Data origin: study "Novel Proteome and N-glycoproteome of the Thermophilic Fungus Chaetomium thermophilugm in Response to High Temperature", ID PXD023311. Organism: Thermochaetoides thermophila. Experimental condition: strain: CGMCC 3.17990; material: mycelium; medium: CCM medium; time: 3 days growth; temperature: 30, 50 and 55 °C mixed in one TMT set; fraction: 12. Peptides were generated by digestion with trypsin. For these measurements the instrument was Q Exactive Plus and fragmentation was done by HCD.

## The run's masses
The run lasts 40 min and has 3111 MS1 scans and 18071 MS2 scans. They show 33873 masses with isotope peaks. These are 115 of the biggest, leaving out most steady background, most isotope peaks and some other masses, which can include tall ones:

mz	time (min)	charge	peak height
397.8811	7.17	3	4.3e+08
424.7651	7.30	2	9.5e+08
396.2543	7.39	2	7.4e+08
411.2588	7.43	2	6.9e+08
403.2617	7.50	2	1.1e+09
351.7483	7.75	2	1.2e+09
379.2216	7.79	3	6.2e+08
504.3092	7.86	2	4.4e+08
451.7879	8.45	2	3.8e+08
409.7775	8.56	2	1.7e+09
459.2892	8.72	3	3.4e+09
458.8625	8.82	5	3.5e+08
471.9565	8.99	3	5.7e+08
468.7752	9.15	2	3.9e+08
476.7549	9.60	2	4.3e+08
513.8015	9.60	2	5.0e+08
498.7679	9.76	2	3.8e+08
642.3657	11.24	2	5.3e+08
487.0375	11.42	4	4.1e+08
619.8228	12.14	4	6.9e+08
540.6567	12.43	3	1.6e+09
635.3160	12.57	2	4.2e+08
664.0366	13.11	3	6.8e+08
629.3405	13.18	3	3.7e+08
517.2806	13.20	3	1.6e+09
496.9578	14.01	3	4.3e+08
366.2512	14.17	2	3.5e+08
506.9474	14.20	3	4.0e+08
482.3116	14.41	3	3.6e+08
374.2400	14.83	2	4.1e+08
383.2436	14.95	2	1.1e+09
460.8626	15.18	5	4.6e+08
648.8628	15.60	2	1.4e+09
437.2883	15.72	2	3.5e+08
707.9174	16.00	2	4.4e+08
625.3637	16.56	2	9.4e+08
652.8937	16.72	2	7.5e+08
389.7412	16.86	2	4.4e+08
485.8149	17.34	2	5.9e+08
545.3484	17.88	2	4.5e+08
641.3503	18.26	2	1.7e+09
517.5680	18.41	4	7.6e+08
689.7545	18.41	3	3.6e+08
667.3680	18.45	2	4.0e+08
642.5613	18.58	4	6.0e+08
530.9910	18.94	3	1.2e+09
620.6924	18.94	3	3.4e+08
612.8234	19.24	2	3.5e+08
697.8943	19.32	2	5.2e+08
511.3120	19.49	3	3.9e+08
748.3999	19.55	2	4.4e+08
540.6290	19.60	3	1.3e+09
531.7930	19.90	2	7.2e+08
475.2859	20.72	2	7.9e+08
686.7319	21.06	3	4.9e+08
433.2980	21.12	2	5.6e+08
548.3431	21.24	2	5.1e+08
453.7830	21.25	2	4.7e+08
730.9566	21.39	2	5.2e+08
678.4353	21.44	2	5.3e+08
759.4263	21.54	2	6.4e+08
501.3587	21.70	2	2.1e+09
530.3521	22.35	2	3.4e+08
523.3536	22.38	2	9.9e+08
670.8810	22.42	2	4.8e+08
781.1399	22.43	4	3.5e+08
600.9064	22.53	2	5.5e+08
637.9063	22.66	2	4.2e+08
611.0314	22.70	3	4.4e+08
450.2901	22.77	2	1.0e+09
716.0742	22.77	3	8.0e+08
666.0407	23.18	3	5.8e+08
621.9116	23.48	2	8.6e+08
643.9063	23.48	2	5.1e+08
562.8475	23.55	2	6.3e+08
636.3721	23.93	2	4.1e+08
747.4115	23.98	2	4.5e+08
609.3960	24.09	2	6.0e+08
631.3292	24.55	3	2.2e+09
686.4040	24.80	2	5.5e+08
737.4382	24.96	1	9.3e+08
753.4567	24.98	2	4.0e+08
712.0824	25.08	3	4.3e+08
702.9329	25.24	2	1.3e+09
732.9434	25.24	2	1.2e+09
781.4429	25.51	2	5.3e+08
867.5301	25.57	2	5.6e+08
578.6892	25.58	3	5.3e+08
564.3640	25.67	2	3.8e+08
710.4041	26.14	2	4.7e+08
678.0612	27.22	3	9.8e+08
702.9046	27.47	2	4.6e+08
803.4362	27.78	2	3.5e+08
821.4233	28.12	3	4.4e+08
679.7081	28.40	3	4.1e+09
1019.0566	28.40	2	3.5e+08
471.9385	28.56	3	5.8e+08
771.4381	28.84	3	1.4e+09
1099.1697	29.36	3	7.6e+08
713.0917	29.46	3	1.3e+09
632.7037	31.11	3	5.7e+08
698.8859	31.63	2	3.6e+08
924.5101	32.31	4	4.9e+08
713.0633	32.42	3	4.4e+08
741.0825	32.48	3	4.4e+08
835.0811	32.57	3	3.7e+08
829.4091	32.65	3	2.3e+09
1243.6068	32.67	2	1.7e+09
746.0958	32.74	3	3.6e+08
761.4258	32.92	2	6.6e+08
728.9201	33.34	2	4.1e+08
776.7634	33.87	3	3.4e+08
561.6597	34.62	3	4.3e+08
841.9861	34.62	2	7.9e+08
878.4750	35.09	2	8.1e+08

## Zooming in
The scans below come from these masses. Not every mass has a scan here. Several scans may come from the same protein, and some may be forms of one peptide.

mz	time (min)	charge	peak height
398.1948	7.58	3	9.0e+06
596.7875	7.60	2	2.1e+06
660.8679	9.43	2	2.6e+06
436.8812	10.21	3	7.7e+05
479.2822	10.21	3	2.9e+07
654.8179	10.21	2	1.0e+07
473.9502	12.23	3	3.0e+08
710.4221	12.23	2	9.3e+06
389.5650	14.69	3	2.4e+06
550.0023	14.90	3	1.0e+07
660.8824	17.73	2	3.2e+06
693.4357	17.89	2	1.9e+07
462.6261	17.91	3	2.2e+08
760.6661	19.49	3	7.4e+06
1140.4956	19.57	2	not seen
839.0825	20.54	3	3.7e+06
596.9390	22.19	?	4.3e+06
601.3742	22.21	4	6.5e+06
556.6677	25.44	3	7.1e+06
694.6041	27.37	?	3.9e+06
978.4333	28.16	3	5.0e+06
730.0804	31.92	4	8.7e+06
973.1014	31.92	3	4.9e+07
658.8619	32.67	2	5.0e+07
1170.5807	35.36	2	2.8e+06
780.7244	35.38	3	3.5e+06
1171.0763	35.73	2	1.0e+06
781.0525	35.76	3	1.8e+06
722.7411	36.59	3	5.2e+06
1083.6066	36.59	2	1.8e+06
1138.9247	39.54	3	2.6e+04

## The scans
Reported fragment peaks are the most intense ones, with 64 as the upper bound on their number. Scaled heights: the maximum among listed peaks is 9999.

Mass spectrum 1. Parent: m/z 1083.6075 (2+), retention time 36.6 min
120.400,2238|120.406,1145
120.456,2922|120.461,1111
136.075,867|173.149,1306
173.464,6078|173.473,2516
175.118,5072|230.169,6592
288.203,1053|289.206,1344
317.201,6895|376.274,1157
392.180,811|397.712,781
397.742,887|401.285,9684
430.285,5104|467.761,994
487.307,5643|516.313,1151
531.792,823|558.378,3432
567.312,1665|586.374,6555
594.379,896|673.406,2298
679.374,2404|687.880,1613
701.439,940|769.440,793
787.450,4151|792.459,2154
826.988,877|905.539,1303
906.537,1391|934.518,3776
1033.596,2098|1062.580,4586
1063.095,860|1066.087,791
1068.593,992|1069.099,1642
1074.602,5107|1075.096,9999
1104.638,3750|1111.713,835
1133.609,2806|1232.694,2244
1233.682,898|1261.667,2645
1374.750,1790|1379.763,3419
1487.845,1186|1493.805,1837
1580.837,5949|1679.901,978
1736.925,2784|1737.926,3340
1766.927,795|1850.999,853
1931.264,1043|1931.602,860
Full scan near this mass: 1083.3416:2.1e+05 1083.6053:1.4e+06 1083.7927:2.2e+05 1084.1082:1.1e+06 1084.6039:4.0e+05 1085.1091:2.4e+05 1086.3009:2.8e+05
Sequence: (tmt)-SIGVSNFQAQLLYDLLR - almost certain, 99%
Explained peaks: 136.08 = imm(Y) | 175.12 = y1 | 230.17 = intact tag | 288.20 = y2 | 289.21 = a1 | 317.20 = b1 | 392.18 = LYD internal | 401.29 = y3 | 430.29 = b2 | 487.31 = b3 | 516.31 = y4 | 558.38 = a4 | 586.37 = b4 | 673.41 = b5 | 679.37 = y5 | 769.44 = b6-18 | 787.45 = b6 | 792.46 = y6 | 905.54 = y7 | 906.54 = y7+i | 934.52 = b7 | 1033.60 = y8 | 1062.58 = b8 | 1074.60 = prec-18^2 | 1075.10 = prec-17^2 | 1104.64 = y9 | 1133.61 = b9 | 1232.69 = y10 | 1233.68 = a10 | 1261.67 = b10 | 1374.75 = b11 | 1379.76 = y11 | 1487.85 = b12 | 1493.81 = y12 | 1580.84 = y13 | 1679.90 = y14 | 1736.93 = y15 | 1737.93 = y15+i

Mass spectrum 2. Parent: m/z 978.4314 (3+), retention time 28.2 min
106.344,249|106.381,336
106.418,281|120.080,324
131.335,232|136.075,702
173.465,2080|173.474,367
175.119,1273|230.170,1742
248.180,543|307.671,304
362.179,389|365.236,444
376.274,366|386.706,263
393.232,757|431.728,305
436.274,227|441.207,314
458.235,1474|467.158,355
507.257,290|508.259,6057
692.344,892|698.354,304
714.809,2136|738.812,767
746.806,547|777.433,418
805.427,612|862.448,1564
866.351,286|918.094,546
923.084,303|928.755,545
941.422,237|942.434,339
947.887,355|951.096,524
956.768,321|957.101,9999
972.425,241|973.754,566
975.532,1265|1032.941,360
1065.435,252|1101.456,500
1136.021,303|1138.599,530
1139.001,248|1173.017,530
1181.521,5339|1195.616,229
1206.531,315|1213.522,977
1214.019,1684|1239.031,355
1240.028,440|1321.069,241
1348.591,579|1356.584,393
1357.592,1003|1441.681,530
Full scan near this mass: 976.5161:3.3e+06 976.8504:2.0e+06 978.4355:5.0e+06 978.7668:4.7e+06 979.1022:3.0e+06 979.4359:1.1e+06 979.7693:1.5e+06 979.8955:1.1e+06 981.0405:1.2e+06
Sequence: (tmt)-YDPSIGIYGMDFYC(cam)C(cam)M(ox)TRPGER - highly likely, 85% or (tmt)-YDPSIGIYGM(ox)DFYC(cam)C(cam)MTRPGER - less likely, 15%
Explained peaks for the first candidate: 120.08 = imm(F) | 136.08 = imm(Y) | 175.12 = y1 | 230.17 = intact tag | 307.67 = y5^2 | 365.24 = a1 | 393.23 = b1 | 441.21 = y4-17 | 458.24 = y4 | 467.16 = YGMD internal | 508.26 = b2 | 692.34 = b4 | 698.35 = y6-17 | 714.81 = y11-64^2 | 746.81 = y11^2 | 777.43 = a5 | 805.43 = b5 | 862.45 = b6 | 957.10 = prec-64^3 | 972.43 = prec-18^3 | 975.53 = b7 | 1138.60 = b8 | 1181.52 = y20-64^2 | 1195.62 = b9 | 1213.52 = y20^2 | 1214.02 = y20^2+i | 1441.68 = b11

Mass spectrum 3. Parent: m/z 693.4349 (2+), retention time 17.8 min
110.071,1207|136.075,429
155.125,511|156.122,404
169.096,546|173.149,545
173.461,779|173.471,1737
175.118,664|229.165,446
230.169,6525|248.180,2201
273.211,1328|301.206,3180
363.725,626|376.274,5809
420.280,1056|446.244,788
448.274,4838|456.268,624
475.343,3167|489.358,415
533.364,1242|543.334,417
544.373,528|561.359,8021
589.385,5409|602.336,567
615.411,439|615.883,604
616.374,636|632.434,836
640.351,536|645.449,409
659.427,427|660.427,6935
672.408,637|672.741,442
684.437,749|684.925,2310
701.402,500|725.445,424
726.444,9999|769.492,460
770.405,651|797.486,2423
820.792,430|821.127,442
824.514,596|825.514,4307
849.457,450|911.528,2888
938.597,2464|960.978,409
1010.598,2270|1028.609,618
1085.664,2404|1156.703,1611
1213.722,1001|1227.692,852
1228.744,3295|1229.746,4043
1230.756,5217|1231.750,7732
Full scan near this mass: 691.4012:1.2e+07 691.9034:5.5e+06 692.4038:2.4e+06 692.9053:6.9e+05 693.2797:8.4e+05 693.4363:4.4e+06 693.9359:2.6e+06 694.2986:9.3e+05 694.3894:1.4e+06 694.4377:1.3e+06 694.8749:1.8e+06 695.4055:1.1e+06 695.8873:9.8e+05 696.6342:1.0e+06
Sequence: (tmt)-AFLVHNVK(tmt) - almost certain, 99%
Explained peaks: 110.07 = imm(H) | 230.17 = intact tag | 273.21 = a1 | 301.21 = b1 | 363.73 = y4^2 | 376.27 = y1 | 420.28 = a2 | 448.27 = b2 | 456.27 = b6^2 | 475.34 = y2 | 533.36 = a3 | 543.33 = y7^2 | 561.36 = b3 | 589.39 = y3 | 632.43 = a4 | 660.43 = b4 | 684.44 = prec-18^2 | 684.93 = prec-17^2 | 726.44 = y4 | 769.49 = a5 | 797.49 = b5 | 825.51 = y5 | 911.53 = b6 | 938.60 = y6 | 1010.60 = b7 | 1085.66 = y7

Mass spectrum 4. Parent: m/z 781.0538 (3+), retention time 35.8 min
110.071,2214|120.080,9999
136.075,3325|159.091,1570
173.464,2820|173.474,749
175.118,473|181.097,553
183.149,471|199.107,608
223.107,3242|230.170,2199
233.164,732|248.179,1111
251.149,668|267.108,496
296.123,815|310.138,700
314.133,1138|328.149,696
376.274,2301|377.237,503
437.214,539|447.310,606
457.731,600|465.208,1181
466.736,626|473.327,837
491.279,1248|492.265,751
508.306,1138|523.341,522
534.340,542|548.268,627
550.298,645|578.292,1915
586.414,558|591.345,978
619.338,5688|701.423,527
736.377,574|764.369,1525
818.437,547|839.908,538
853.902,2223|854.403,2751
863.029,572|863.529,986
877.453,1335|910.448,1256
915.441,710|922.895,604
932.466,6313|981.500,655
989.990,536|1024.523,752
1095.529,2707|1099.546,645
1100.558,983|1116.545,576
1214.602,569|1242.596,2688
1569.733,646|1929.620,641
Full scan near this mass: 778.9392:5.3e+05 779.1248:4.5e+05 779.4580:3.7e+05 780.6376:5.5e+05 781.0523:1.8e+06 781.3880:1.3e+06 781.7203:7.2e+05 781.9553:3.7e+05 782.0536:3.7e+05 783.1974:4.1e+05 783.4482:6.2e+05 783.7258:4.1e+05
Sequence: (tmt)-FNQPTN(deam)YFPTEHLWIFG - highly likely, 85%
Explained peaks: 110.07 = imm(H) | 120.08 = imm(F) | 136.08 = imm(Y) | 159.09 = imm(W) | 181.10 = PT-18 internal | 199.11 = PT internal | 223.11 = y2 | 230.17 = intact tag | 251.15 = HL internal | 267.11 = EH internal | 296.12 = PTN(deam)-18 internal | 310.14 = PTE-18 internal | 314.13 = PTN(deam) internal | 328.15 = PTE internal | 377.24 = b1 | 465.21 = PTEH internal | 491.28 = b2 | 578.29 = PTEHL internal | 591.35 = a3 | 619.34 = b3 | 764.37 = PTEHLW internal | 853.90 = b12^2 | 854.40 = b12^2+i | 910.45 = b13^2 | 915.44 = b6-17 | 932.47 = b6 | 1095.53 = b7 | 1099.55 = y9 | 1214.60 = a8 | 1242.60 = b8 | 1569.73 = b11

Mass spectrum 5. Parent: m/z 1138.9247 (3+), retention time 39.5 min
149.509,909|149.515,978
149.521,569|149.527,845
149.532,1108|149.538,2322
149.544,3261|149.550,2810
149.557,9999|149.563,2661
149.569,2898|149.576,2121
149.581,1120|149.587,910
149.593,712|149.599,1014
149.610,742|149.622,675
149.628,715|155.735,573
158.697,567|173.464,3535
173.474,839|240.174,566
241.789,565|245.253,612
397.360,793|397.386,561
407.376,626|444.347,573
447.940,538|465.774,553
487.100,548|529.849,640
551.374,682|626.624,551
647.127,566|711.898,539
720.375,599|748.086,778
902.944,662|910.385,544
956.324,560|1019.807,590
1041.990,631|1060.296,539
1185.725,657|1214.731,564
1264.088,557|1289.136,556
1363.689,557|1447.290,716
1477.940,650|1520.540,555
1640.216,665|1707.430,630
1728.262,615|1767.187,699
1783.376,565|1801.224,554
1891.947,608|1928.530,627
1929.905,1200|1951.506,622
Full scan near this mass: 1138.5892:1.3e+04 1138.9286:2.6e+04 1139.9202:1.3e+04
Sequence: no reliable match

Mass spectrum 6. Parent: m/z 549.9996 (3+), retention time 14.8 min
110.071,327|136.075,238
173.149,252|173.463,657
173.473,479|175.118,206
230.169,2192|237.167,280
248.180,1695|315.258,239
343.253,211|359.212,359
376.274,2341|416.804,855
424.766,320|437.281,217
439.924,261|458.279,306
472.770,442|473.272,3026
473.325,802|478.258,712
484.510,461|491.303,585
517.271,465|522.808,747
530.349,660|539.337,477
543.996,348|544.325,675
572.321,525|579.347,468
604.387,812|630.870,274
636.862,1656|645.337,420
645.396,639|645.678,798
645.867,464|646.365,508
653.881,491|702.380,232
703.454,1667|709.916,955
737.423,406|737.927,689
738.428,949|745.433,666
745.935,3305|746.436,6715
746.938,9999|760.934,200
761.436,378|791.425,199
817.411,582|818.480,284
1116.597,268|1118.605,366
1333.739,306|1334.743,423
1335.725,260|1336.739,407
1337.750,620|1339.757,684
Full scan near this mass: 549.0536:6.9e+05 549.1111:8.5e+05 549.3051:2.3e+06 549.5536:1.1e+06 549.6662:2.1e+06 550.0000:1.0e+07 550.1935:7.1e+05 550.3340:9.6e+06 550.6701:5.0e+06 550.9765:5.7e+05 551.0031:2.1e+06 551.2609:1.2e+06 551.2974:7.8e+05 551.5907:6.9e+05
Sequence: (tmt)-ENK(tmt)DVLDK(tmt) - almost certain, 99%
Explained peaks: 230.17 = intact tag | 359.21 = b1 | 376.27 = y1 | 473.27 = b4^2 | 491.30 = y2 | 522.81 = b5^2 | 544.00 = prec-18^3 | 544.33 = prec-17^3 | 579.35 = b6^2 | 604.39 = y3 | 636.86 = b7^2 | 645.40 = y7^2 | 703.45 = y4 | 818.48 = y5

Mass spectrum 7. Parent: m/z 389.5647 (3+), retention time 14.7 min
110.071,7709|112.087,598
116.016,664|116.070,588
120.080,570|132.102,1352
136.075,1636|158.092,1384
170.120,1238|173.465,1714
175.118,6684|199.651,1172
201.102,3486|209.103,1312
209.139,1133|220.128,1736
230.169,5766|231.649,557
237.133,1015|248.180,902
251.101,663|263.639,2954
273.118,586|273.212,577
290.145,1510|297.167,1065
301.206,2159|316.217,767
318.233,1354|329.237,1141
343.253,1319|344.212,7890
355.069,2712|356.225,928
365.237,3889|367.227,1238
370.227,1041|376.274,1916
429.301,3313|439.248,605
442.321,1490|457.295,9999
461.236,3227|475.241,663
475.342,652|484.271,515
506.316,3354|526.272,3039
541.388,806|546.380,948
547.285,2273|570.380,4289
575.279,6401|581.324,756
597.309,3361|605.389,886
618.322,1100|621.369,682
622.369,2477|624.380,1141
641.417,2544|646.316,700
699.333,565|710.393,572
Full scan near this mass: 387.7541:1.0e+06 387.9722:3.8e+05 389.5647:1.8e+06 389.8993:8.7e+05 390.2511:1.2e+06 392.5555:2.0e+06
Sequence: (tmt)-NLLAHVDR - almost certain, 99%
Explained peaks: 110.07 = imm(H) | 112.09 = imm(R-17) | 158.09 = y1-17 | 175.12 = y1 | 209.10 = AH internal | 209.14 = HV-28 internal | 230.17 = intact tag | 237.13 = HV internal | 263.64 = y4^2 | 273.12 = y2-17 | 290.15 = y2 | 316.22 = a1 | 344.21 = b1 | 429.30 = a2 | 457.30 = b2 | 526.27 = y4 | 570.38 = b3 | 597.31 = y5 | 641.42 = b4 | 710.39 = y6

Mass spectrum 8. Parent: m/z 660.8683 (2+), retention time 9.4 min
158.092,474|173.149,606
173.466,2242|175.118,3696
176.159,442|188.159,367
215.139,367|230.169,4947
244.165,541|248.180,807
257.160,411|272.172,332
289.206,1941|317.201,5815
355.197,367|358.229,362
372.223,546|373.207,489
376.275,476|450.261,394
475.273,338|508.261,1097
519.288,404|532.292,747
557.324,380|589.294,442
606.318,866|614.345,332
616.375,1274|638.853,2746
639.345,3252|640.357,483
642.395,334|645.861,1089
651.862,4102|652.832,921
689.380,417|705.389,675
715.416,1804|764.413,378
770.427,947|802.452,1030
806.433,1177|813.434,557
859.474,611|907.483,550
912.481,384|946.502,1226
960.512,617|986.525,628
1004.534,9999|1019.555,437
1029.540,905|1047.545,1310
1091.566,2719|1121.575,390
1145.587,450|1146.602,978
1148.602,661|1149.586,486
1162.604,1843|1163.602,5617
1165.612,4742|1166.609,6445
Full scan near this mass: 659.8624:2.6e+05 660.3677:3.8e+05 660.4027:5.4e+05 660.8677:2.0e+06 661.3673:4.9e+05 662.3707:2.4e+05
Sequence: (tmt)-SPTTVSGSTVR - almost certain, 99%
Explained peaks: 158.09 = y1-17 | 175.12 = y1 | 230.17 = intact tag | 257.16 = y2-17 | 289.21 = a1 | 317.20 = b1 | 519.29 = y5 | 589.29 = y6-17 | 606.32 = y6 | 651.86 = prec-18^2 | 705.39 = y7 | 715.42 = b5 | 802.45 = b6 | 806.43 = y8 | 859.47 = b7 | 907.48 = y9 | 946.50 = b8 | 986.53 = y10-18 | 1004.53 = y10 | 1019.56 = a9 | 1029.54 = b9-18 | 1047.55 = b9

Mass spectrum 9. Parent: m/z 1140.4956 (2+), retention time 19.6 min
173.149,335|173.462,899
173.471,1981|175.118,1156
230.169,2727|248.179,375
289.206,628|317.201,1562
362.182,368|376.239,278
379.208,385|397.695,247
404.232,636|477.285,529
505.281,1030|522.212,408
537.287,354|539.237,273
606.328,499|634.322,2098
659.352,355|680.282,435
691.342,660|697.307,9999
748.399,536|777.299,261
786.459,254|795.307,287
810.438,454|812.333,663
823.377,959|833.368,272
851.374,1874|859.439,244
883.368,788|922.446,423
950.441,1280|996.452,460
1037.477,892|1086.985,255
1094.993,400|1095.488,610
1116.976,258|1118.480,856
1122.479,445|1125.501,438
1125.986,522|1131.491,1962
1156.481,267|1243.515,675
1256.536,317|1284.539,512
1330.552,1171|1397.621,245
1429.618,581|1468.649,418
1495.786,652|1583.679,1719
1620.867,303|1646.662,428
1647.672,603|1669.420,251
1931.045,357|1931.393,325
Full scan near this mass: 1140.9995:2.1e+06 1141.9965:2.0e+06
Sequence: (tmt)-SSTEGC(cam)VSSC(cam)LADGTC(cam)GFR - almost certain, 99%
Explained peaks: 175.12 = y1 | 230.17 = intact tag | 289.21 = a1 | 317.20 = b1 | 362.18 = y3-17 | 376.24 = a2 | 379.21 = y3 | 404.23 = b2 | 477.29 = a3 | 505.28 = b3 | 522.21 = y4-17 | 539.24 = y4 | 606.33 = a4 | 634.32 = b4 | 680.28 = y6-17 | 691.34 = b5 | 697.31 = y6 | 795.31 = y7-17 | 812.33 = y7 | 823.38 = a6 | 833.37 = b6-18 | 851.37 = b6 | 883.37 = y8 | 922.45 = a7 | 950.44 = b7 | 996.45 = y9 | 1037.48 = b8 | 1131.49 = prec-18^2 | 1156.48 = y10 | 1243.52 = y11 | 1256.54 = a10 | 1284.54 = b10 | 1330.55 = y12 | 1397.62 = b11 | 1429.62 = y13 | 1468.65 = b12 | 1583.68 = b13 | 1646.66 = y15 | 1647.67 = y15+i

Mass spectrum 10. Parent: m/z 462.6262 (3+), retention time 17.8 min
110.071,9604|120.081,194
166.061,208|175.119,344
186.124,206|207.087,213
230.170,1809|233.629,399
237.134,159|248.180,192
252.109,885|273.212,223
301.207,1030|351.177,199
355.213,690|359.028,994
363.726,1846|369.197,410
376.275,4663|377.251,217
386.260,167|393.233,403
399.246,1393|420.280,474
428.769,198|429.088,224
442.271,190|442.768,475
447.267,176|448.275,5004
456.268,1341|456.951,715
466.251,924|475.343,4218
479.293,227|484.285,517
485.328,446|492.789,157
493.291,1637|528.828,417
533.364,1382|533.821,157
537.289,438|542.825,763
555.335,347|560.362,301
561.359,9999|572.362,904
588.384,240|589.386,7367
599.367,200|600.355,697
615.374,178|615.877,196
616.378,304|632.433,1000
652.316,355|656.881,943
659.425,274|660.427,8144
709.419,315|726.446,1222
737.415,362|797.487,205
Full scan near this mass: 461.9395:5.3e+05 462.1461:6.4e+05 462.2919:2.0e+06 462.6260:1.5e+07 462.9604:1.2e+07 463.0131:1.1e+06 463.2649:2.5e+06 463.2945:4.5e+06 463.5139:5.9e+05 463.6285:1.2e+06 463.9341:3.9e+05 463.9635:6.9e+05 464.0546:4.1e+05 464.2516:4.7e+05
Same neutral mass as scan 3, in a different charge state and at about the same time. Recurring here: scan 3's b4, b5, b6^2, y1, y2, y3, y4 and y4^2.
Sequence: (tmt)-AFLVHNVK(tmt) - almost certain, 99%
Explained peaks: 110.07 = imm(H) | 120.08 = imm(F) | 230.17 = intact tag | 237.13 = VH internal | 252.11 = HN internal | 273.21 = a1 | 301.21 = b1 | 351.18 = VHN internal | 355.21 = y4-17^2 | 363.73 = y4^2 | 376.28 = y1 | 399.25 = b5^2 | 420.28 = a2 | 447.27 = b6-18^2 | 448.28 = b2 | 456.27 = b6^2 | 456.95 = prec-17^3 | 475.34 = y2 | 533.36 = a3 | 561.36 = b3 | 572.36 = y3-17 | 589.39 = y3 | 632.43 = a4 | 660.43 = b4 | 709.42 = y4-17 | 726.45 = y4 | 797.49 = b5

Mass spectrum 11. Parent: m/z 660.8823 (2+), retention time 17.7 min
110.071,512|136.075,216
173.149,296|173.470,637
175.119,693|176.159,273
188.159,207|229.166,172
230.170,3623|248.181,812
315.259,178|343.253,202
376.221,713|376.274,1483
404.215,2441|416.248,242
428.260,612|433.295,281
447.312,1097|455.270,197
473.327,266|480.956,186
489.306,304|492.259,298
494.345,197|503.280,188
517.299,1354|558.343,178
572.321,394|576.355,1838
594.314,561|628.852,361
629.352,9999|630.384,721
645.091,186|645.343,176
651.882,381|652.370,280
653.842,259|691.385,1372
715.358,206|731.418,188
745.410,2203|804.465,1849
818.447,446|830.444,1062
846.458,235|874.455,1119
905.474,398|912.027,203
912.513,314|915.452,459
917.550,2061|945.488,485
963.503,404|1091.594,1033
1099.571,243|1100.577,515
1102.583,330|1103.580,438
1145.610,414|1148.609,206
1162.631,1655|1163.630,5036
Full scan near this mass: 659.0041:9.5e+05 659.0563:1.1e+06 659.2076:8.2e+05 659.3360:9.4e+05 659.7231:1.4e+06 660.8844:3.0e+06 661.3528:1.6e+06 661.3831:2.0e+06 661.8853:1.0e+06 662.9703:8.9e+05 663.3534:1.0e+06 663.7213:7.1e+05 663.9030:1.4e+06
Sequence: (tmt)-WTLDAEK(tmt) - about even, 55% or (tmt)-WTLDEAK(tmt) - less likely, 20%
Explained peaks for the first candidate: 230.17 = intact tag | 376.27 = y1 | 416.25 = b1 | 489.31 = a2 | 517.30 = b2 | 558.34 = y3-18 | 576.36 = y3 | 630.38 = b3 | 651.88 = prec-18^2 | 652.37 = prec-17^2 | 691.39 = y4 | 745.41 = b4 | 804.47 = y5 | 945.49 = b6

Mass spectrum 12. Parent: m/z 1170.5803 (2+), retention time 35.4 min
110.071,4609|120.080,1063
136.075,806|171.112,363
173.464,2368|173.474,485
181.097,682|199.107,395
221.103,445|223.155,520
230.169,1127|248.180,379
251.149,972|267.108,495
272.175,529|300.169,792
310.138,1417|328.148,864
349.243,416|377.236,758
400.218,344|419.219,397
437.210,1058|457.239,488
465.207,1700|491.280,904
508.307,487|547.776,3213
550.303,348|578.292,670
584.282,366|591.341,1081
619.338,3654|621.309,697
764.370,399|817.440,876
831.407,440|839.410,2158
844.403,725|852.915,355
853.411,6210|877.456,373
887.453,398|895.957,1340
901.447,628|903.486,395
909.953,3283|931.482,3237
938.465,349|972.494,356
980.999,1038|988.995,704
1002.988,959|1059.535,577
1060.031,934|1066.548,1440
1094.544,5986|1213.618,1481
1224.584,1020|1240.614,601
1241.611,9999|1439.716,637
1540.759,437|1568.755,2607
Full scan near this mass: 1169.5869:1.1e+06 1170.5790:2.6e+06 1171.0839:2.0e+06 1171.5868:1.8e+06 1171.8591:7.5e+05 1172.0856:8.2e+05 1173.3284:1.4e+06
Against scan 4, this peptide measures about 0.99 Da lighter. Shared peaks include that scan's b1, b2 and b3. Shifted by that mass, divided by the ion's charge: scan 4's b6 to 931.48, b7 to 1094.54, b8 to 1241.61, b11 to 1568.76, b12^2 to 853.41.
Sequence: (tmt)-FNQPTNYFPTEHLWIFG - almost certain, 99%
Explained peaks: 110.07 = imm(H) | 120.08 = imm(F) | 136.08 = imm(Y) | 171.11 = PT-28 internal | 181.10 = PT-18 internal | 199.11 = PT internal | 223.16 = HL-28 internal | 230.17 = intact tag | 251.15 = HL internal | 267.11 = EH internal | 272.18 = LW-28 internal | 300.17 = LW internal | 310.14 = PTE-18 internal | 328.15 = PTE internal | 349.24 = a1 | 377.24 = b1 | 465.21 = PTEH internal | 491.28 = b2 | 578.29 = PTEHL internal | 591.34 = a3 | 619.34 = b3 | 764.37 = PTEHLW internal | 817.44 = b5 | 844.40 = b12-18^2 | 853.41 = b12^2 | 901.45 = y7 | 903.49 = a6 | 909.95 = b13^2 | 931.48 = b6 | 1002.99 = b14^2 | 1059.54 = b15^2 | 1060.03 = b15^2+i | 1066.55 = a7 | 1094.54 = b7 | 1213.62 = a8 | 1224.58 = b8-17 | 1241.61 = b8 | 1439.72 = b10 | 1540.76 = a11 | 1568.76 = b11

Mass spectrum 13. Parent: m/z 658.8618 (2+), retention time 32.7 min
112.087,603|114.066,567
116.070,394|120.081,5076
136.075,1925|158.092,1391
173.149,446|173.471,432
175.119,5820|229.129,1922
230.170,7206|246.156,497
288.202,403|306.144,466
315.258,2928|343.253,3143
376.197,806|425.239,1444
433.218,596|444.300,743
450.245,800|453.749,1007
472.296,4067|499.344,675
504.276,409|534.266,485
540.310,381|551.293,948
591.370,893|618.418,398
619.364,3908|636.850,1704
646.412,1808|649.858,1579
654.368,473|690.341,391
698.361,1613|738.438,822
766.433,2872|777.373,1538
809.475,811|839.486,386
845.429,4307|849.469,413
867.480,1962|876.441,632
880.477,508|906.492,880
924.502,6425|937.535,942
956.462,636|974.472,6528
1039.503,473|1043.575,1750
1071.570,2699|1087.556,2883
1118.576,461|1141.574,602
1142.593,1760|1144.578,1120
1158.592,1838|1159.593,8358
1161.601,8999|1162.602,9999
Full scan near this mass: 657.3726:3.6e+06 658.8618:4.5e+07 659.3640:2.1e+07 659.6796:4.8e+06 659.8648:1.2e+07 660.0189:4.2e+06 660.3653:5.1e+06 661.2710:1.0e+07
Sequence: (tmt)-IEFFTGFAR - almost certain, 99%
Explained peaks: 112.09 = imm(R-17) | 120.08 = imm(F) | 158.09 = y1-17 | 175.12 = y1 | 229.13 = y2-17 | 230.17 = intact tag | 246.16 = y2 | 306.14 = FTG internal | 315.26 = a1 | 343.25 = b1 | 376.20 = y3-17 | 433.22 = y4-17 | 444.30 = a2 | 450.25 = y4 | 472.30 = b2 | 534.27 = y5-17 | 551.29 = y5 | 591.37 = a3 | 619.36 = b3 | 649.86 = prec-18^2 | 698.36 = y6 | 738.44 = a4 | 766.43 = b4 | 839.49 = a5 | 845.43 = y7 | 849.47 = b5-18 | 867.48 = b5 | 906.49 = b6-18 | 924.50 = b6 | 956.46 = y8-18 | 974.47 = y8 | 1043.58 = a7 | 1071.57 = b7
Likely also present: (tmt)-VLGFYQYVSADSELR/3 at m/z 659.35, with 288.20 = y2 | 499.34 = b3 | 504.28 = y4 | 646.41 = b4 | 690.34 = y6 | 777.37 = y7 | 809.48 = b5 | 876.44 = y8 | 937.54 = b6 | 1039.50 = y9

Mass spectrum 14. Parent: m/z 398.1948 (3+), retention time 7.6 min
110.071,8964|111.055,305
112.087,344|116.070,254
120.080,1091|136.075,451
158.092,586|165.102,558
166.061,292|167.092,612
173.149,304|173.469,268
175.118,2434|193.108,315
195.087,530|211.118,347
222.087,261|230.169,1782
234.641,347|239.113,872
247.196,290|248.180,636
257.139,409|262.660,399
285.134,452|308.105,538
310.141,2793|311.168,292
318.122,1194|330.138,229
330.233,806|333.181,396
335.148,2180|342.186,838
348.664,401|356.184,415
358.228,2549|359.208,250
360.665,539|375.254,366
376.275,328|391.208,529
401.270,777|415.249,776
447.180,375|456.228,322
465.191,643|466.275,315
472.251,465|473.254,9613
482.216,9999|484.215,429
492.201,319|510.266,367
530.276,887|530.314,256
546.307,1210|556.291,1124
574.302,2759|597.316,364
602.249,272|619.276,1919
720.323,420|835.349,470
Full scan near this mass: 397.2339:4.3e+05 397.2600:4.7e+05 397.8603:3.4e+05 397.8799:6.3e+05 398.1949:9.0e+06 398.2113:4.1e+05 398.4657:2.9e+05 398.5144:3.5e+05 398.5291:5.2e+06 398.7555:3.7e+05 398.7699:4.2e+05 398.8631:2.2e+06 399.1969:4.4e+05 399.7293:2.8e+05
Sequence: (tmt)-QDTHFC(cam)R - almost certain, 99%
Explained peaks: 110.07 = imm(H) | 112.09 = imm(R-17) | 120.08 = imm(F) | 158.09 = y1-17 | 175.12 = y1 | 211.12 = TH-28 internal | 230.17 = intact tag | 239.11 = TH internal | 257.14 = HF-28 internal | 285.13 = HF internal | 308.11 = FC(cam) internal | 310.14 = y4^2 | 318.12 = y2-17 | 330.23 = a1 | 335.15 = y2 | 356.18 = b4^2 | 358.23 = b1 | 360.67 = y5^2 | 456.23 = b2-17 | 465.19 = y3-17 | 473.25 = b2 | 482.22 = y3 | 546.31 = a3 | 556.29 = b3-18 | 574.30 = b3 | 602.25 = y4-17 | 619.28 = y4 | 720.32 = y5 | 835.35 = y6

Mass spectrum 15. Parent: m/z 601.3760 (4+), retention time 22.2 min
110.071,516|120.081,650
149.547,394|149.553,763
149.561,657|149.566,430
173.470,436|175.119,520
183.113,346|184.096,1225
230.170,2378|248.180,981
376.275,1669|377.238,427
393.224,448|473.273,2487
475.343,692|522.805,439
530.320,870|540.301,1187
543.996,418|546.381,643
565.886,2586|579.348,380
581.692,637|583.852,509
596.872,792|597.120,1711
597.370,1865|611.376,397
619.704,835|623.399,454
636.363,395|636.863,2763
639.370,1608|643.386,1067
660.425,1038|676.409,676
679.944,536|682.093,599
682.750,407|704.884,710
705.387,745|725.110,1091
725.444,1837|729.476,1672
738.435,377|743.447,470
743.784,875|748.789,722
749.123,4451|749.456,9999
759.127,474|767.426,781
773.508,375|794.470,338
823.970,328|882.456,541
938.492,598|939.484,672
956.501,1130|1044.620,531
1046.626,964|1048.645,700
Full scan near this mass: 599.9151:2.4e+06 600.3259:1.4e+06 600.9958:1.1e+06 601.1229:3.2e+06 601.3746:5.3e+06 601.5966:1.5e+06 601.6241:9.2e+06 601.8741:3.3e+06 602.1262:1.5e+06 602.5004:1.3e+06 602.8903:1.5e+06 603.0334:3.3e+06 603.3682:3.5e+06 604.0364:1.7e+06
Relative to scan 6, the neutral mass is about 754.50 Da heavier. Shared peaks include that scan's b4^2, b5^2, b6^2, b7^2 and y1.
Sequence: (tmt)-ENK(tmt)DVLDK(tmt)LNAVK(tmt) - almost certain, 99%
Explained peaks: 230.17 = intact tag | 376.28 = y1 | 473.27 = b4^2 | 475.34 = y2 | 522.81 = b5^2 | 544.00 = b8^3 | 546.38 = y3 | 565.89 = y6^2 | 579.35 = b6^2 | 581.69 = b9^3 | 596.87 = prec-18^4 | 597.12 = prec-17^4 | 597.37 = prec-17^4+i | 619.70 = b10^3 | 623.40 = y7^2 | 636.86 = b7^2 | 643.39 = b11^3 | 660.43 = y4 | 676.41 = b12^3 | 679.94 = y8^2 | 682.09 = y12^3 | 729.48 = y9^2 | 773.51 = y5

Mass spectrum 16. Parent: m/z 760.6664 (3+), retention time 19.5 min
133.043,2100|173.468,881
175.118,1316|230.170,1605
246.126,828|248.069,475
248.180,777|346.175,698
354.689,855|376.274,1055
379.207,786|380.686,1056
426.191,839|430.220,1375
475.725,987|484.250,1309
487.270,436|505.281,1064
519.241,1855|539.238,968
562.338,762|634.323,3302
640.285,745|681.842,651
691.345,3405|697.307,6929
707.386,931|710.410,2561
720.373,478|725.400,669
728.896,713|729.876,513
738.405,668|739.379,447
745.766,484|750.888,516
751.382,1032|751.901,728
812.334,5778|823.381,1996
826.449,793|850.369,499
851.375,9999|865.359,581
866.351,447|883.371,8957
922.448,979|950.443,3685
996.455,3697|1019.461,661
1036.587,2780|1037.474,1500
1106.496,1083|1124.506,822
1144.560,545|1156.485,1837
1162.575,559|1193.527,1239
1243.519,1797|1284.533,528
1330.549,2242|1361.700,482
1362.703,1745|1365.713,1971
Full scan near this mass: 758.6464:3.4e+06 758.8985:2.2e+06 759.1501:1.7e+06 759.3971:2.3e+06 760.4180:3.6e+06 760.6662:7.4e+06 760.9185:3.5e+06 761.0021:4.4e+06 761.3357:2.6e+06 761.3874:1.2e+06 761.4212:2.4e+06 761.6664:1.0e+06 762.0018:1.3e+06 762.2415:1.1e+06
Same neutral mass as scan 9, in a different charge state and at about the same time. The peaks in common include scan 9's y4, y6, y7, y8, y9, y10, y11 and y12.
Sequence: (tmt)-SSTEGC(cam)VSSC(cam)LADGTC(cam)GFR - almost certain, 99%
Explained peaks: 133.04 = imm(C(cam)) | 175.12 = y1 | 230.17 = intact tag | 248.07 = SC(cam) internal | 379.21 = y3 | 487.27 = b3-18 | 505.28 = b3 | 539.24 = y4 | 634.32 = b4 | 640.29 = y5 | 691.35 = b5 | 697.31 = y6 | 812.33 = y7 | 823.38 = a6 | 851.38 = b6 | 865.36 = y8-18 | 866.35 = y8-17 | 883.37 = y8 | 922.45 = a7 | 950.44 = b7 | 996.46 = y9 | 1019.46 = b8-18 | 1037.47 = b8 | 1106.50 = b9-18 | 1124.51 = b9 | 1156.49 = y10 | 1243.52 = y11 | 1284.53 = b10 | 1330.55 = y12

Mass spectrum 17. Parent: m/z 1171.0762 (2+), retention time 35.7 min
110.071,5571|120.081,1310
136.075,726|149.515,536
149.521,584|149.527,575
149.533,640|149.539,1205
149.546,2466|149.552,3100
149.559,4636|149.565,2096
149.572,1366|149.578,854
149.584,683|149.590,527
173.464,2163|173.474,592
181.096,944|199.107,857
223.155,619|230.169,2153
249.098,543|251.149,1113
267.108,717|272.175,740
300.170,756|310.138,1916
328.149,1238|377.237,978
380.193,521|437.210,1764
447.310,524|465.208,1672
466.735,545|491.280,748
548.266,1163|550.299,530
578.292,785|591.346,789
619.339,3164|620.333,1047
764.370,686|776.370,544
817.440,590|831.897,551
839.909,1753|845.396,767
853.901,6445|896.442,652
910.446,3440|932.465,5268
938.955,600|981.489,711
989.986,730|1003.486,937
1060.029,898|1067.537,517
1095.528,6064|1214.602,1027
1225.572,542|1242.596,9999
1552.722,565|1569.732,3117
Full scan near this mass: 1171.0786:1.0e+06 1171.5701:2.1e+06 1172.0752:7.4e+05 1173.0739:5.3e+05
The same neutral mass as scan 4, at another charge and at about the same time. Recurring here: that scan's b2, b3, b6, b7, b8, b11, b12^2 and b13^2.
Sequence: (tmt)-FNQPTN(deam)YFPTEHLWIFG - almost certain, 99%
Explained peaks: 110.07 = imm(H) | 120.08 = imm(F) | 136.08 = imm(Y) | 181.10 = PT-18 internal | 199.11 = PT internal | 223.16 = HL-28 internal | 230.17 = intact tag | 249.10 = EH-18 internal | 251.15 = HL internal | 267.11 = EH internal | 272.18 = LW-28 internal | 300.17 = LW internal | 310.14 = PTE-18 internal | 328.15 = PTE internal | 377.24 = b1 | 380.19 = EHL internal | 465.21 = PTEH internal | 491.28 = b2 | 578.29 = PTEHL internal | 591.35 = a3 | 619.34 = b3 | 764.37 = PTEHLW internal | 817.44 = b5 | 845.40 = b12-17^2 | 853.90 = b12^2 | 910.45 = b13^2 | 932.47 = b6 | 1003.49 = b14^2 | 1060.03 = b15^2 | 1067.54 = a7 | 1095.53 = b7 | 1214.60 = a8 | 1225.57 = b8-17 | 1242.60 = b8 | 1552.72 = b11-17 | 1569.73 = b11

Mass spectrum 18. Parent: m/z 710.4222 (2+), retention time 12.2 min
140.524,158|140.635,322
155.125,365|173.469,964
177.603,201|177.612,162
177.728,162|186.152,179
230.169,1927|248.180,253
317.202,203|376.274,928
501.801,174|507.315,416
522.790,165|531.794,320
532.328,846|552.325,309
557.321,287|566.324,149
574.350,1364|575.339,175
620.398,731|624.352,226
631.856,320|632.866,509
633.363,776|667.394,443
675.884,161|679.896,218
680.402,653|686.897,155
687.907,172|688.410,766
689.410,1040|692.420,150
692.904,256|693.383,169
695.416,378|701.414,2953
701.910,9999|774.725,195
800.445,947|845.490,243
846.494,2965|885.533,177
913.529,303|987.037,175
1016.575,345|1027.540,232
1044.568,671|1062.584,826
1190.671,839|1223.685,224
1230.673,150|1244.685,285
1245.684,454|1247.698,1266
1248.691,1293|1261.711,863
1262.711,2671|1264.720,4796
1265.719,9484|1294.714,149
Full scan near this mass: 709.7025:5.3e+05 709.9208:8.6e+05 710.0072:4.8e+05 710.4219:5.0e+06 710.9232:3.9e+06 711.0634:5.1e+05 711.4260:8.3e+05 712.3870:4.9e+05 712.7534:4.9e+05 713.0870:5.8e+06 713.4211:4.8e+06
Sequence: (tmt)-STRPEIMK(tmt) - almost certain, 99%
Explained peaks: 230.17 = intact tag | 317.20 = b1 | 376.27 = y1 | 501.80 = y6^2 | 507.32 = y2 | 522.79 = b7^2 | 552.33 = y7^2 | 557.32 = b3-17 | 574.35 = b3 | 620.40 = y3 | 701.41 = prec-18^2 | 701.91 = prec-17^2 | 800.45 = b5 | 846.49 = y5 | 885.53 = a6 | 913.53 = b6 | 1016.58 = a7 | 1027.54 = b7-17 | 1044.57 = b7

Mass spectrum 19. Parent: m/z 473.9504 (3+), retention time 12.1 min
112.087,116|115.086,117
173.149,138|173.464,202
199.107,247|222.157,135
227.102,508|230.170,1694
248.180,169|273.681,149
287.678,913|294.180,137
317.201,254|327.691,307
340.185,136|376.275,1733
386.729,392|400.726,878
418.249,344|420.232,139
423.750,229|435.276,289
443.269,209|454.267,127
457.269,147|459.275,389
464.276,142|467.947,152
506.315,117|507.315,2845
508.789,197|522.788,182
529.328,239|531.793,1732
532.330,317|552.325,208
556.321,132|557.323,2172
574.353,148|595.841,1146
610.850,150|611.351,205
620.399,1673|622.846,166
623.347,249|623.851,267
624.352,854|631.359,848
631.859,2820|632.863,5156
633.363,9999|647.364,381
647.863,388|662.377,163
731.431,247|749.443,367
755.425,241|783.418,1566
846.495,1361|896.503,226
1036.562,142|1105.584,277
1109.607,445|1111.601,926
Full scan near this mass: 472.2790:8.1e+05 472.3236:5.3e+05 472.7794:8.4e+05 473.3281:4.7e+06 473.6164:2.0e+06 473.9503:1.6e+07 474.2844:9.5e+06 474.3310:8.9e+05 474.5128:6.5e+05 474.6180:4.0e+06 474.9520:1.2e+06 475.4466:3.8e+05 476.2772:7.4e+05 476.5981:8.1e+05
Same neutral mass as scan 18, at another charge and at about the same time. Recurring here: that scan's b1, b3, b7^2, y1, y2, y3, y5 and y7^2.
Sequence: (tmt)-STRPEIMK(tmt) - almost certain, 99%
Explained peaks: 112.09 = imm(R-17) | 230.17 = intact tag | 287.68 = b3^2 | 317.20 = b1 | 327.69 = b4-17^2 | 340.19 = PEI internal | 376.28 = y1 | 400.73 = b5^2 | 418.25 = b2 | 423.75 = y5^2 | 457.27 = b6^2 | 467.95 = prec-18^3 | 507.32 = y2 | 522.79 = b7^2 | 552.33 = y7^2 | 557.32 = b3-17 | 574.35 = b3 | 620.40 = y3 | 731.43 = y4-18 | 749.44 = y4 | 783.42 = b5-17 | 846.50 = y5 | 896.50 = b6-17

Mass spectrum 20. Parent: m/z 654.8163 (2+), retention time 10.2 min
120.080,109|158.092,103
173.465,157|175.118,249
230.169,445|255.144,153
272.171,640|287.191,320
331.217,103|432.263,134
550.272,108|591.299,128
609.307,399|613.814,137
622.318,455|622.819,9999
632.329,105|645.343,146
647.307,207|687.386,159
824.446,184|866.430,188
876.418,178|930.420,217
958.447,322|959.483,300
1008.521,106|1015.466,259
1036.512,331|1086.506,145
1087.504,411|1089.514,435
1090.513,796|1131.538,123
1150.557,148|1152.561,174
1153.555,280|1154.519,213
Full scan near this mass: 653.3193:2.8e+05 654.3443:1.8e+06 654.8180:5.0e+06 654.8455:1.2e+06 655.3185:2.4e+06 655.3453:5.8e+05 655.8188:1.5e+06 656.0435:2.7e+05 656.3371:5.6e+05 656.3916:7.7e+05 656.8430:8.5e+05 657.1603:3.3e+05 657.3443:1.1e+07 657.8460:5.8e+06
Sequence: (tmt)-GPGGGGM(ox)GGGFGR - highly likely, 90%
Explained peaks: 120.08 = imm(F) | 158.09 = y1-17 | 175.12 = y1 | 230.17 = intact tag | 287.19 = b1 | 550.27 = y6 | 622.82 = prec-64^2 | 866.43 = b10-64 | 930.42 = b10 | 958.45 = y12-64

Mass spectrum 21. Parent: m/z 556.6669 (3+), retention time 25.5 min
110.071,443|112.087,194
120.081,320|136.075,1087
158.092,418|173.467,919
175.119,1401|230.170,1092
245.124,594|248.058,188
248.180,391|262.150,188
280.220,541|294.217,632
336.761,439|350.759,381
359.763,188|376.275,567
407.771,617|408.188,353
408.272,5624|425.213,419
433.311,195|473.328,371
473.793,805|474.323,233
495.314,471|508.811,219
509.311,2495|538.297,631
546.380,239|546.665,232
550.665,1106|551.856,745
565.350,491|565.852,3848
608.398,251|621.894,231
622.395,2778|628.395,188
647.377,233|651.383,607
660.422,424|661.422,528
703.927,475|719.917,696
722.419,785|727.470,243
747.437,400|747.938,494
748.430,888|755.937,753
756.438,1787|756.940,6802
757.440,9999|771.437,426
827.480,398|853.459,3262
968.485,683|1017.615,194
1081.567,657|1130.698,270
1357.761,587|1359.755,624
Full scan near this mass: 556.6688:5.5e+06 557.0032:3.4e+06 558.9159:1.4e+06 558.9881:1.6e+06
Sequence: (tmt)-K(tmt)LDMALLYSR - almost certain, 99%
Explained peaks: 112.09 = imm(R-17) | 136.08 = imm(Y) | 158.09 = y1-17 | 175.12 = y1 | 230.17 = intact tag | 245.12 = y2-17 | 262.15 = y2 | 294.22 = b1^2 | 350.76 = b2^2 | 408.19 = y3-17 | 408.27 = b3^2 | 425.21 = y3 | 473.79 = b4^2 | 509.31 = b5^2 | 538.30 = y4 | 550.67 = prec-18^3 | 565.85 = b6^2 | 622.40 = b7^2 | 651.38 = y5 | 703.93 = b8^2 | 722.42 = y6 | 747.44 = b9^2 | 747.94 = b9^2+i | 853.46 = y7 | 968.49 = y8 | 1017.62 = b5 | 1081.57 = y9 | 1130.70 = b6

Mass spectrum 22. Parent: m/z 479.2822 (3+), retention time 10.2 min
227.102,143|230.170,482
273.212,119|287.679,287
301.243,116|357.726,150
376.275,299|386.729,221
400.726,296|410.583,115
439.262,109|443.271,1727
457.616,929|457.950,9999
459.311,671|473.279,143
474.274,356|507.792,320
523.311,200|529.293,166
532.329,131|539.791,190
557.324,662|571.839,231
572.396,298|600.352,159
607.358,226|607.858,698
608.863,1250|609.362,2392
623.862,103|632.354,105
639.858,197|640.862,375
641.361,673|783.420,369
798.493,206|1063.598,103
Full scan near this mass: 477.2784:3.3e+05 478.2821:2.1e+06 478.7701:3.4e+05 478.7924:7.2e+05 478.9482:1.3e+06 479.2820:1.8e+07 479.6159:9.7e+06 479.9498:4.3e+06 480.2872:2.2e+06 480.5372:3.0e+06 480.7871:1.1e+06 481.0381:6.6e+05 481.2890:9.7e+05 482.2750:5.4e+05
Compared with scan 19, the neutral mass is about 16.00 Da heavier. Shared peaks include that scan's b3^2, b5^2 and y1. Shifted by that mass: scan 19's y2 to 523.31.
Sequence: (tmt)-STRPEIM(ox)K(tmt) - highly likely, 90%
Explained peaks: 230.17 = intact tag | 287.68 = b3^2 | 376.28 = y1 | 400.73 = b5^2 | 457.95 = prec-64^3 | 459.31 = y2-64 | 473.28 = prec-18^3 | 523.31 = y2 | 557.32 = b3-17 | 572.40 = y3-64 | 783.42 = b5-17 | 798.49 = y5-64

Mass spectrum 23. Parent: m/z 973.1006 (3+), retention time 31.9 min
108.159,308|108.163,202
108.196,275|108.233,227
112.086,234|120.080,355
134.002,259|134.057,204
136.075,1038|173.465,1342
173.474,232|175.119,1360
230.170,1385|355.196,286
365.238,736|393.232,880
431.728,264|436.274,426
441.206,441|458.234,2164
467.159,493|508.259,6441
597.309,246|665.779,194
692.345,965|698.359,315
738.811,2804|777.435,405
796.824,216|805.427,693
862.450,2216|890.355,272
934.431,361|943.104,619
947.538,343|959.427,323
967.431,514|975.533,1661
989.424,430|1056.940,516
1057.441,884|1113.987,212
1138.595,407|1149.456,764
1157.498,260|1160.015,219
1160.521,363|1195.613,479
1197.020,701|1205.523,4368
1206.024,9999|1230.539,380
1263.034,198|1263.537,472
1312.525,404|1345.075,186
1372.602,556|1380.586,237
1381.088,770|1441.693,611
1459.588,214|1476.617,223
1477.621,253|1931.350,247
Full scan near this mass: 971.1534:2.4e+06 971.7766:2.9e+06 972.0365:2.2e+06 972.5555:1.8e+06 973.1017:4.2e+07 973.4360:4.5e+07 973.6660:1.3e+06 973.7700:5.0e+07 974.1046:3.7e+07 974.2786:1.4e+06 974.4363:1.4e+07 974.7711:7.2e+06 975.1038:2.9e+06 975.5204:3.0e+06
Compared with scan 2, this peptide measures about 15.99 Da lighter. Shared peaks include that scan's b5, b6, b7, b8, b9, b11, y1 and y4. Moved by the same mass, divided by the ion's charge: scan 2's y11^2 to 738.81, y20^2 to 1205.52.
Sequence: (tmt)-YDPSIGIYGMDFYC(cam)C(cam)MTRPGER - almost certain, 99%
Explained peaks: 112.09 = imm(R-17) | 120.08 = imm(F) | 136.08 = imm(Y) | 175.12 = y1 | 230.17 = intact tag | 355.20 = PSIG internal | 365.24 = a1 | 393.23 = b1 | 441.21 = y4-17 | 458.23 = y4 | 467.16 = YGMD internal | 508.26 = b2 | 597.31 = y5-17 | 692.35 = b4 | 698.36 = y6-17 | 738.81 = y11^2 | 777.44 = a5 | 805.43 = b5 | 862.45 = b6 | 890.36 = y14^2 | 947.54 = a7 | 967.43 = prec-17^3 | 975.53 = b7 | 989.42 = y8-17 | 1056.94 = y17^2 | 1057.44 = y17^2+i | 1138.60 = b8 | 1149.46 = y9-17 | 1195.61 = b9 | 1197.02 = y20-17^2 | 1205.52 = y20^2 | 1206.02 = y20^2+i | 1230.54 = b18^2 | 1263.03 = y21^2 | 1263.54 = y21^2+i | 1312.53 = y10-17 | 1441.69 = b11 | 1459.59 = y11-17 | 1476.62 = y11 | 1477.62 = y11+i

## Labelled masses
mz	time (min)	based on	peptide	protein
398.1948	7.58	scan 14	(tmt)-QDTHFC(cam)R	Reverse transcriptase domain-containing protein (G0S062)
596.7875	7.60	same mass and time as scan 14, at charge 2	(tmt)-QDTHFC(cam)R	Reverse transcriptase domain-containing protein (G0S062)
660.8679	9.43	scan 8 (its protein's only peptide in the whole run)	(tmt)-SPTTVSGSTVR	Membrane anchor Opy2 N-terminal domain-containing protein (G0SDG0) (rests on one peptide)
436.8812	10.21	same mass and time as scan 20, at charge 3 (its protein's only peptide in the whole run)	(tmt)-GPGGGGM(ox)GGGFGR	ATP-dependent RNA helicase DED1 (G0SG53) (rests on one peptide)
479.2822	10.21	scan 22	(tmt)-STRPEIM(ox)K(tmt)	NAD(P)H-dependent D-xylose reductase-like protein (G0SCE7)
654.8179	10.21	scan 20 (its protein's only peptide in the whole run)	(tmt)-GPGGGGM(ox)GGGFGR	ATP-dependent RNA helicase DED1 (G0SG53) (rests on one peptide)
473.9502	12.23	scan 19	(tmt)-STRPEIMK(tmt)	NAD(P)H-dependent D-xylose reductase-like protein (G0SCE7)
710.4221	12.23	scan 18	(tmt)-STRPEIMK(tmt)	NAD(P)H-dependent D-xylose reductase-like protein (G0SCE7)
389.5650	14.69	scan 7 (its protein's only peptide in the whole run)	(tmt)-NLLAHVDR	Uncharacterized protein (G0SA59) (rests on one peptide)
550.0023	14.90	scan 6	(tmt)-ENK(tmt)DVLDK(tmt)	Nuclear segregation protein (Bfr1)-like protein (G0S3P7)
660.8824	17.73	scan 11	(tmt)-WTLDAEK(tmt) (uncertain)	Reverse transcriptase domain-containing protein (G0S062), if the peptide is right
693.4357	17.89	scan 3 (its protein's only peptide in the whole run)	(tmt)-AFLVHNVK(tmt)	60S ribosomal protein L32-like protein (G0S6V4) (rests on one peptide)
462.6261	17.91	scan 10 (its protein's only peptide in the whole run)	(tmt)-AFLVHNVK(tmt)	60S ribosomal protein L32-like protein (G0S6V4) (rests on one peptide)
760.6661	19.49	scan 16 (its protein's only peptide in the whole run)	(tmt)-SSTEGC(cam)VSSC(cam)LADGTC(cam)GFR	Mannan endo-1,6-alpha-mannosidase (G0RXS3) (rests on one peptide)
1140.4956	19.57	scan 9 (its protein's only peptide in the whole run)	(tmt)-SSTEGC(cam)VSSC(cam)LADGTC(cam)GFR	Mannan endo-1,6-alpha-mannosidase (G0RXS3) (rests on one peptide)
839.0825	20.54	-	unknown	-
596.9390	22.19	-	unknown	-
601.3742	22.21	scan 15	(tmt)-ENK(tmt)DVLDK(tmt)LNAVK(tmt)	Nuclear segregation protein (Bfr1)-like protein (G0S3P7)
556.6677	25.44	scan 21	(tmt)-K(tmt)LDMALLYSR	Reverse transcriptase domain-containing protein (G0S062)
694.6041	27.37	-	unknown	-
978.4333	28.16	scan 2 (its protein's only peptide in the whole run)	(tmt)-YDPSIGIYGMDFYC(cam)C(cam)M(ox)TRPGER (site uncertain)	HT_0072970 (rests on one peptide)
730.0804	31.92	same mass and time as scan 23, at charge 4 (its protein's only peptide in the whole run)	(tmt)-YDPSIGIYGMDFYC(cam)C(cam)MTRPGER	HT_0072970 (rests on one peptide)
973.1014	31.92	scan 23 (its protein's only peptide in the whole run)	(tmt)-YDPSIGIYGMDFYC(cam)C(cam)MTRPGER	HT_0072970 (rests on one peptide)
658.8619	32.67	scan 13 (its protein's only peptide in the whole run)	(tmt)-IEFFTGFAR	leucine--tRNA ligase (G0S1Z5) (rests on one peptide)
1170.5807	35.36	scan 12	(tmt)-FNQPTNYFPTEHLWIFG	NAD(P)H-dependent D-xylose reductase-like protein (G0SCE7)
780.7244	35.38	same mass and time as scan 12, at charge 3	(tmt)-FNQPTNYFPTEHLWIFG	NAD(P)H-dependent D-xylose reductase-like protein (G0SCE7)
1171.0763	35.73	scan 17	(tmt)-FNQPTN(deam)YFPTEHLWIFG	NAD(P)H-dependent D-xylose reductase-like protein (G0SCE7)
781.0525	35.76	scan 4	(tmt)-FNQPTN(deam)YFPTEHLWIFG	NAD(P)H-dependent D-xylose reductase-like protein (G0SCE7)
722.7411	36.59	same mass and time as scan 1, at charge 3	(tmt)-SIGVSNFQAQLLYDLLR	NAD(P)H-dependent D-xylose reductase-like protein (G0SCE7)
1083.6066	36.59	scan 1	(tmt)-SIGVSNFQAQLLYDLLR	NAD(P)H-dependent D-xylose reductase-like protein (G0SCE7)
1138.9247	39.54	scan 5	unknown	-

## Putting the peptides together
- Scans 1, 4, 12, 17, 18, 19 and 22: 3 peptides of NAD(P)H-dependent D-xylose reductase-like protein (CTHT_0056950, G0SCE7, Chaetomium thermophilum). These scans cover residues 165-181, 275-282 and 309-325 of its 325 residues.
- Scans 6 and 15: 2 peptides of Nuclear segregation protein (Bfr1)-like protein (CTHT_0030150, G0S3P7, Chaetomium thermophilum). These scans cover residues 41-53 of its 506 residues.
- Scans 14 and 21: 2 peptides of Reverse transcriptase domain-containing protein (CTHT_0008870, G0S062, Chaetomium thermophilum). These scans cover residues 109-118 and 824-830 of its 914 residues. Scan 11 may belong here too.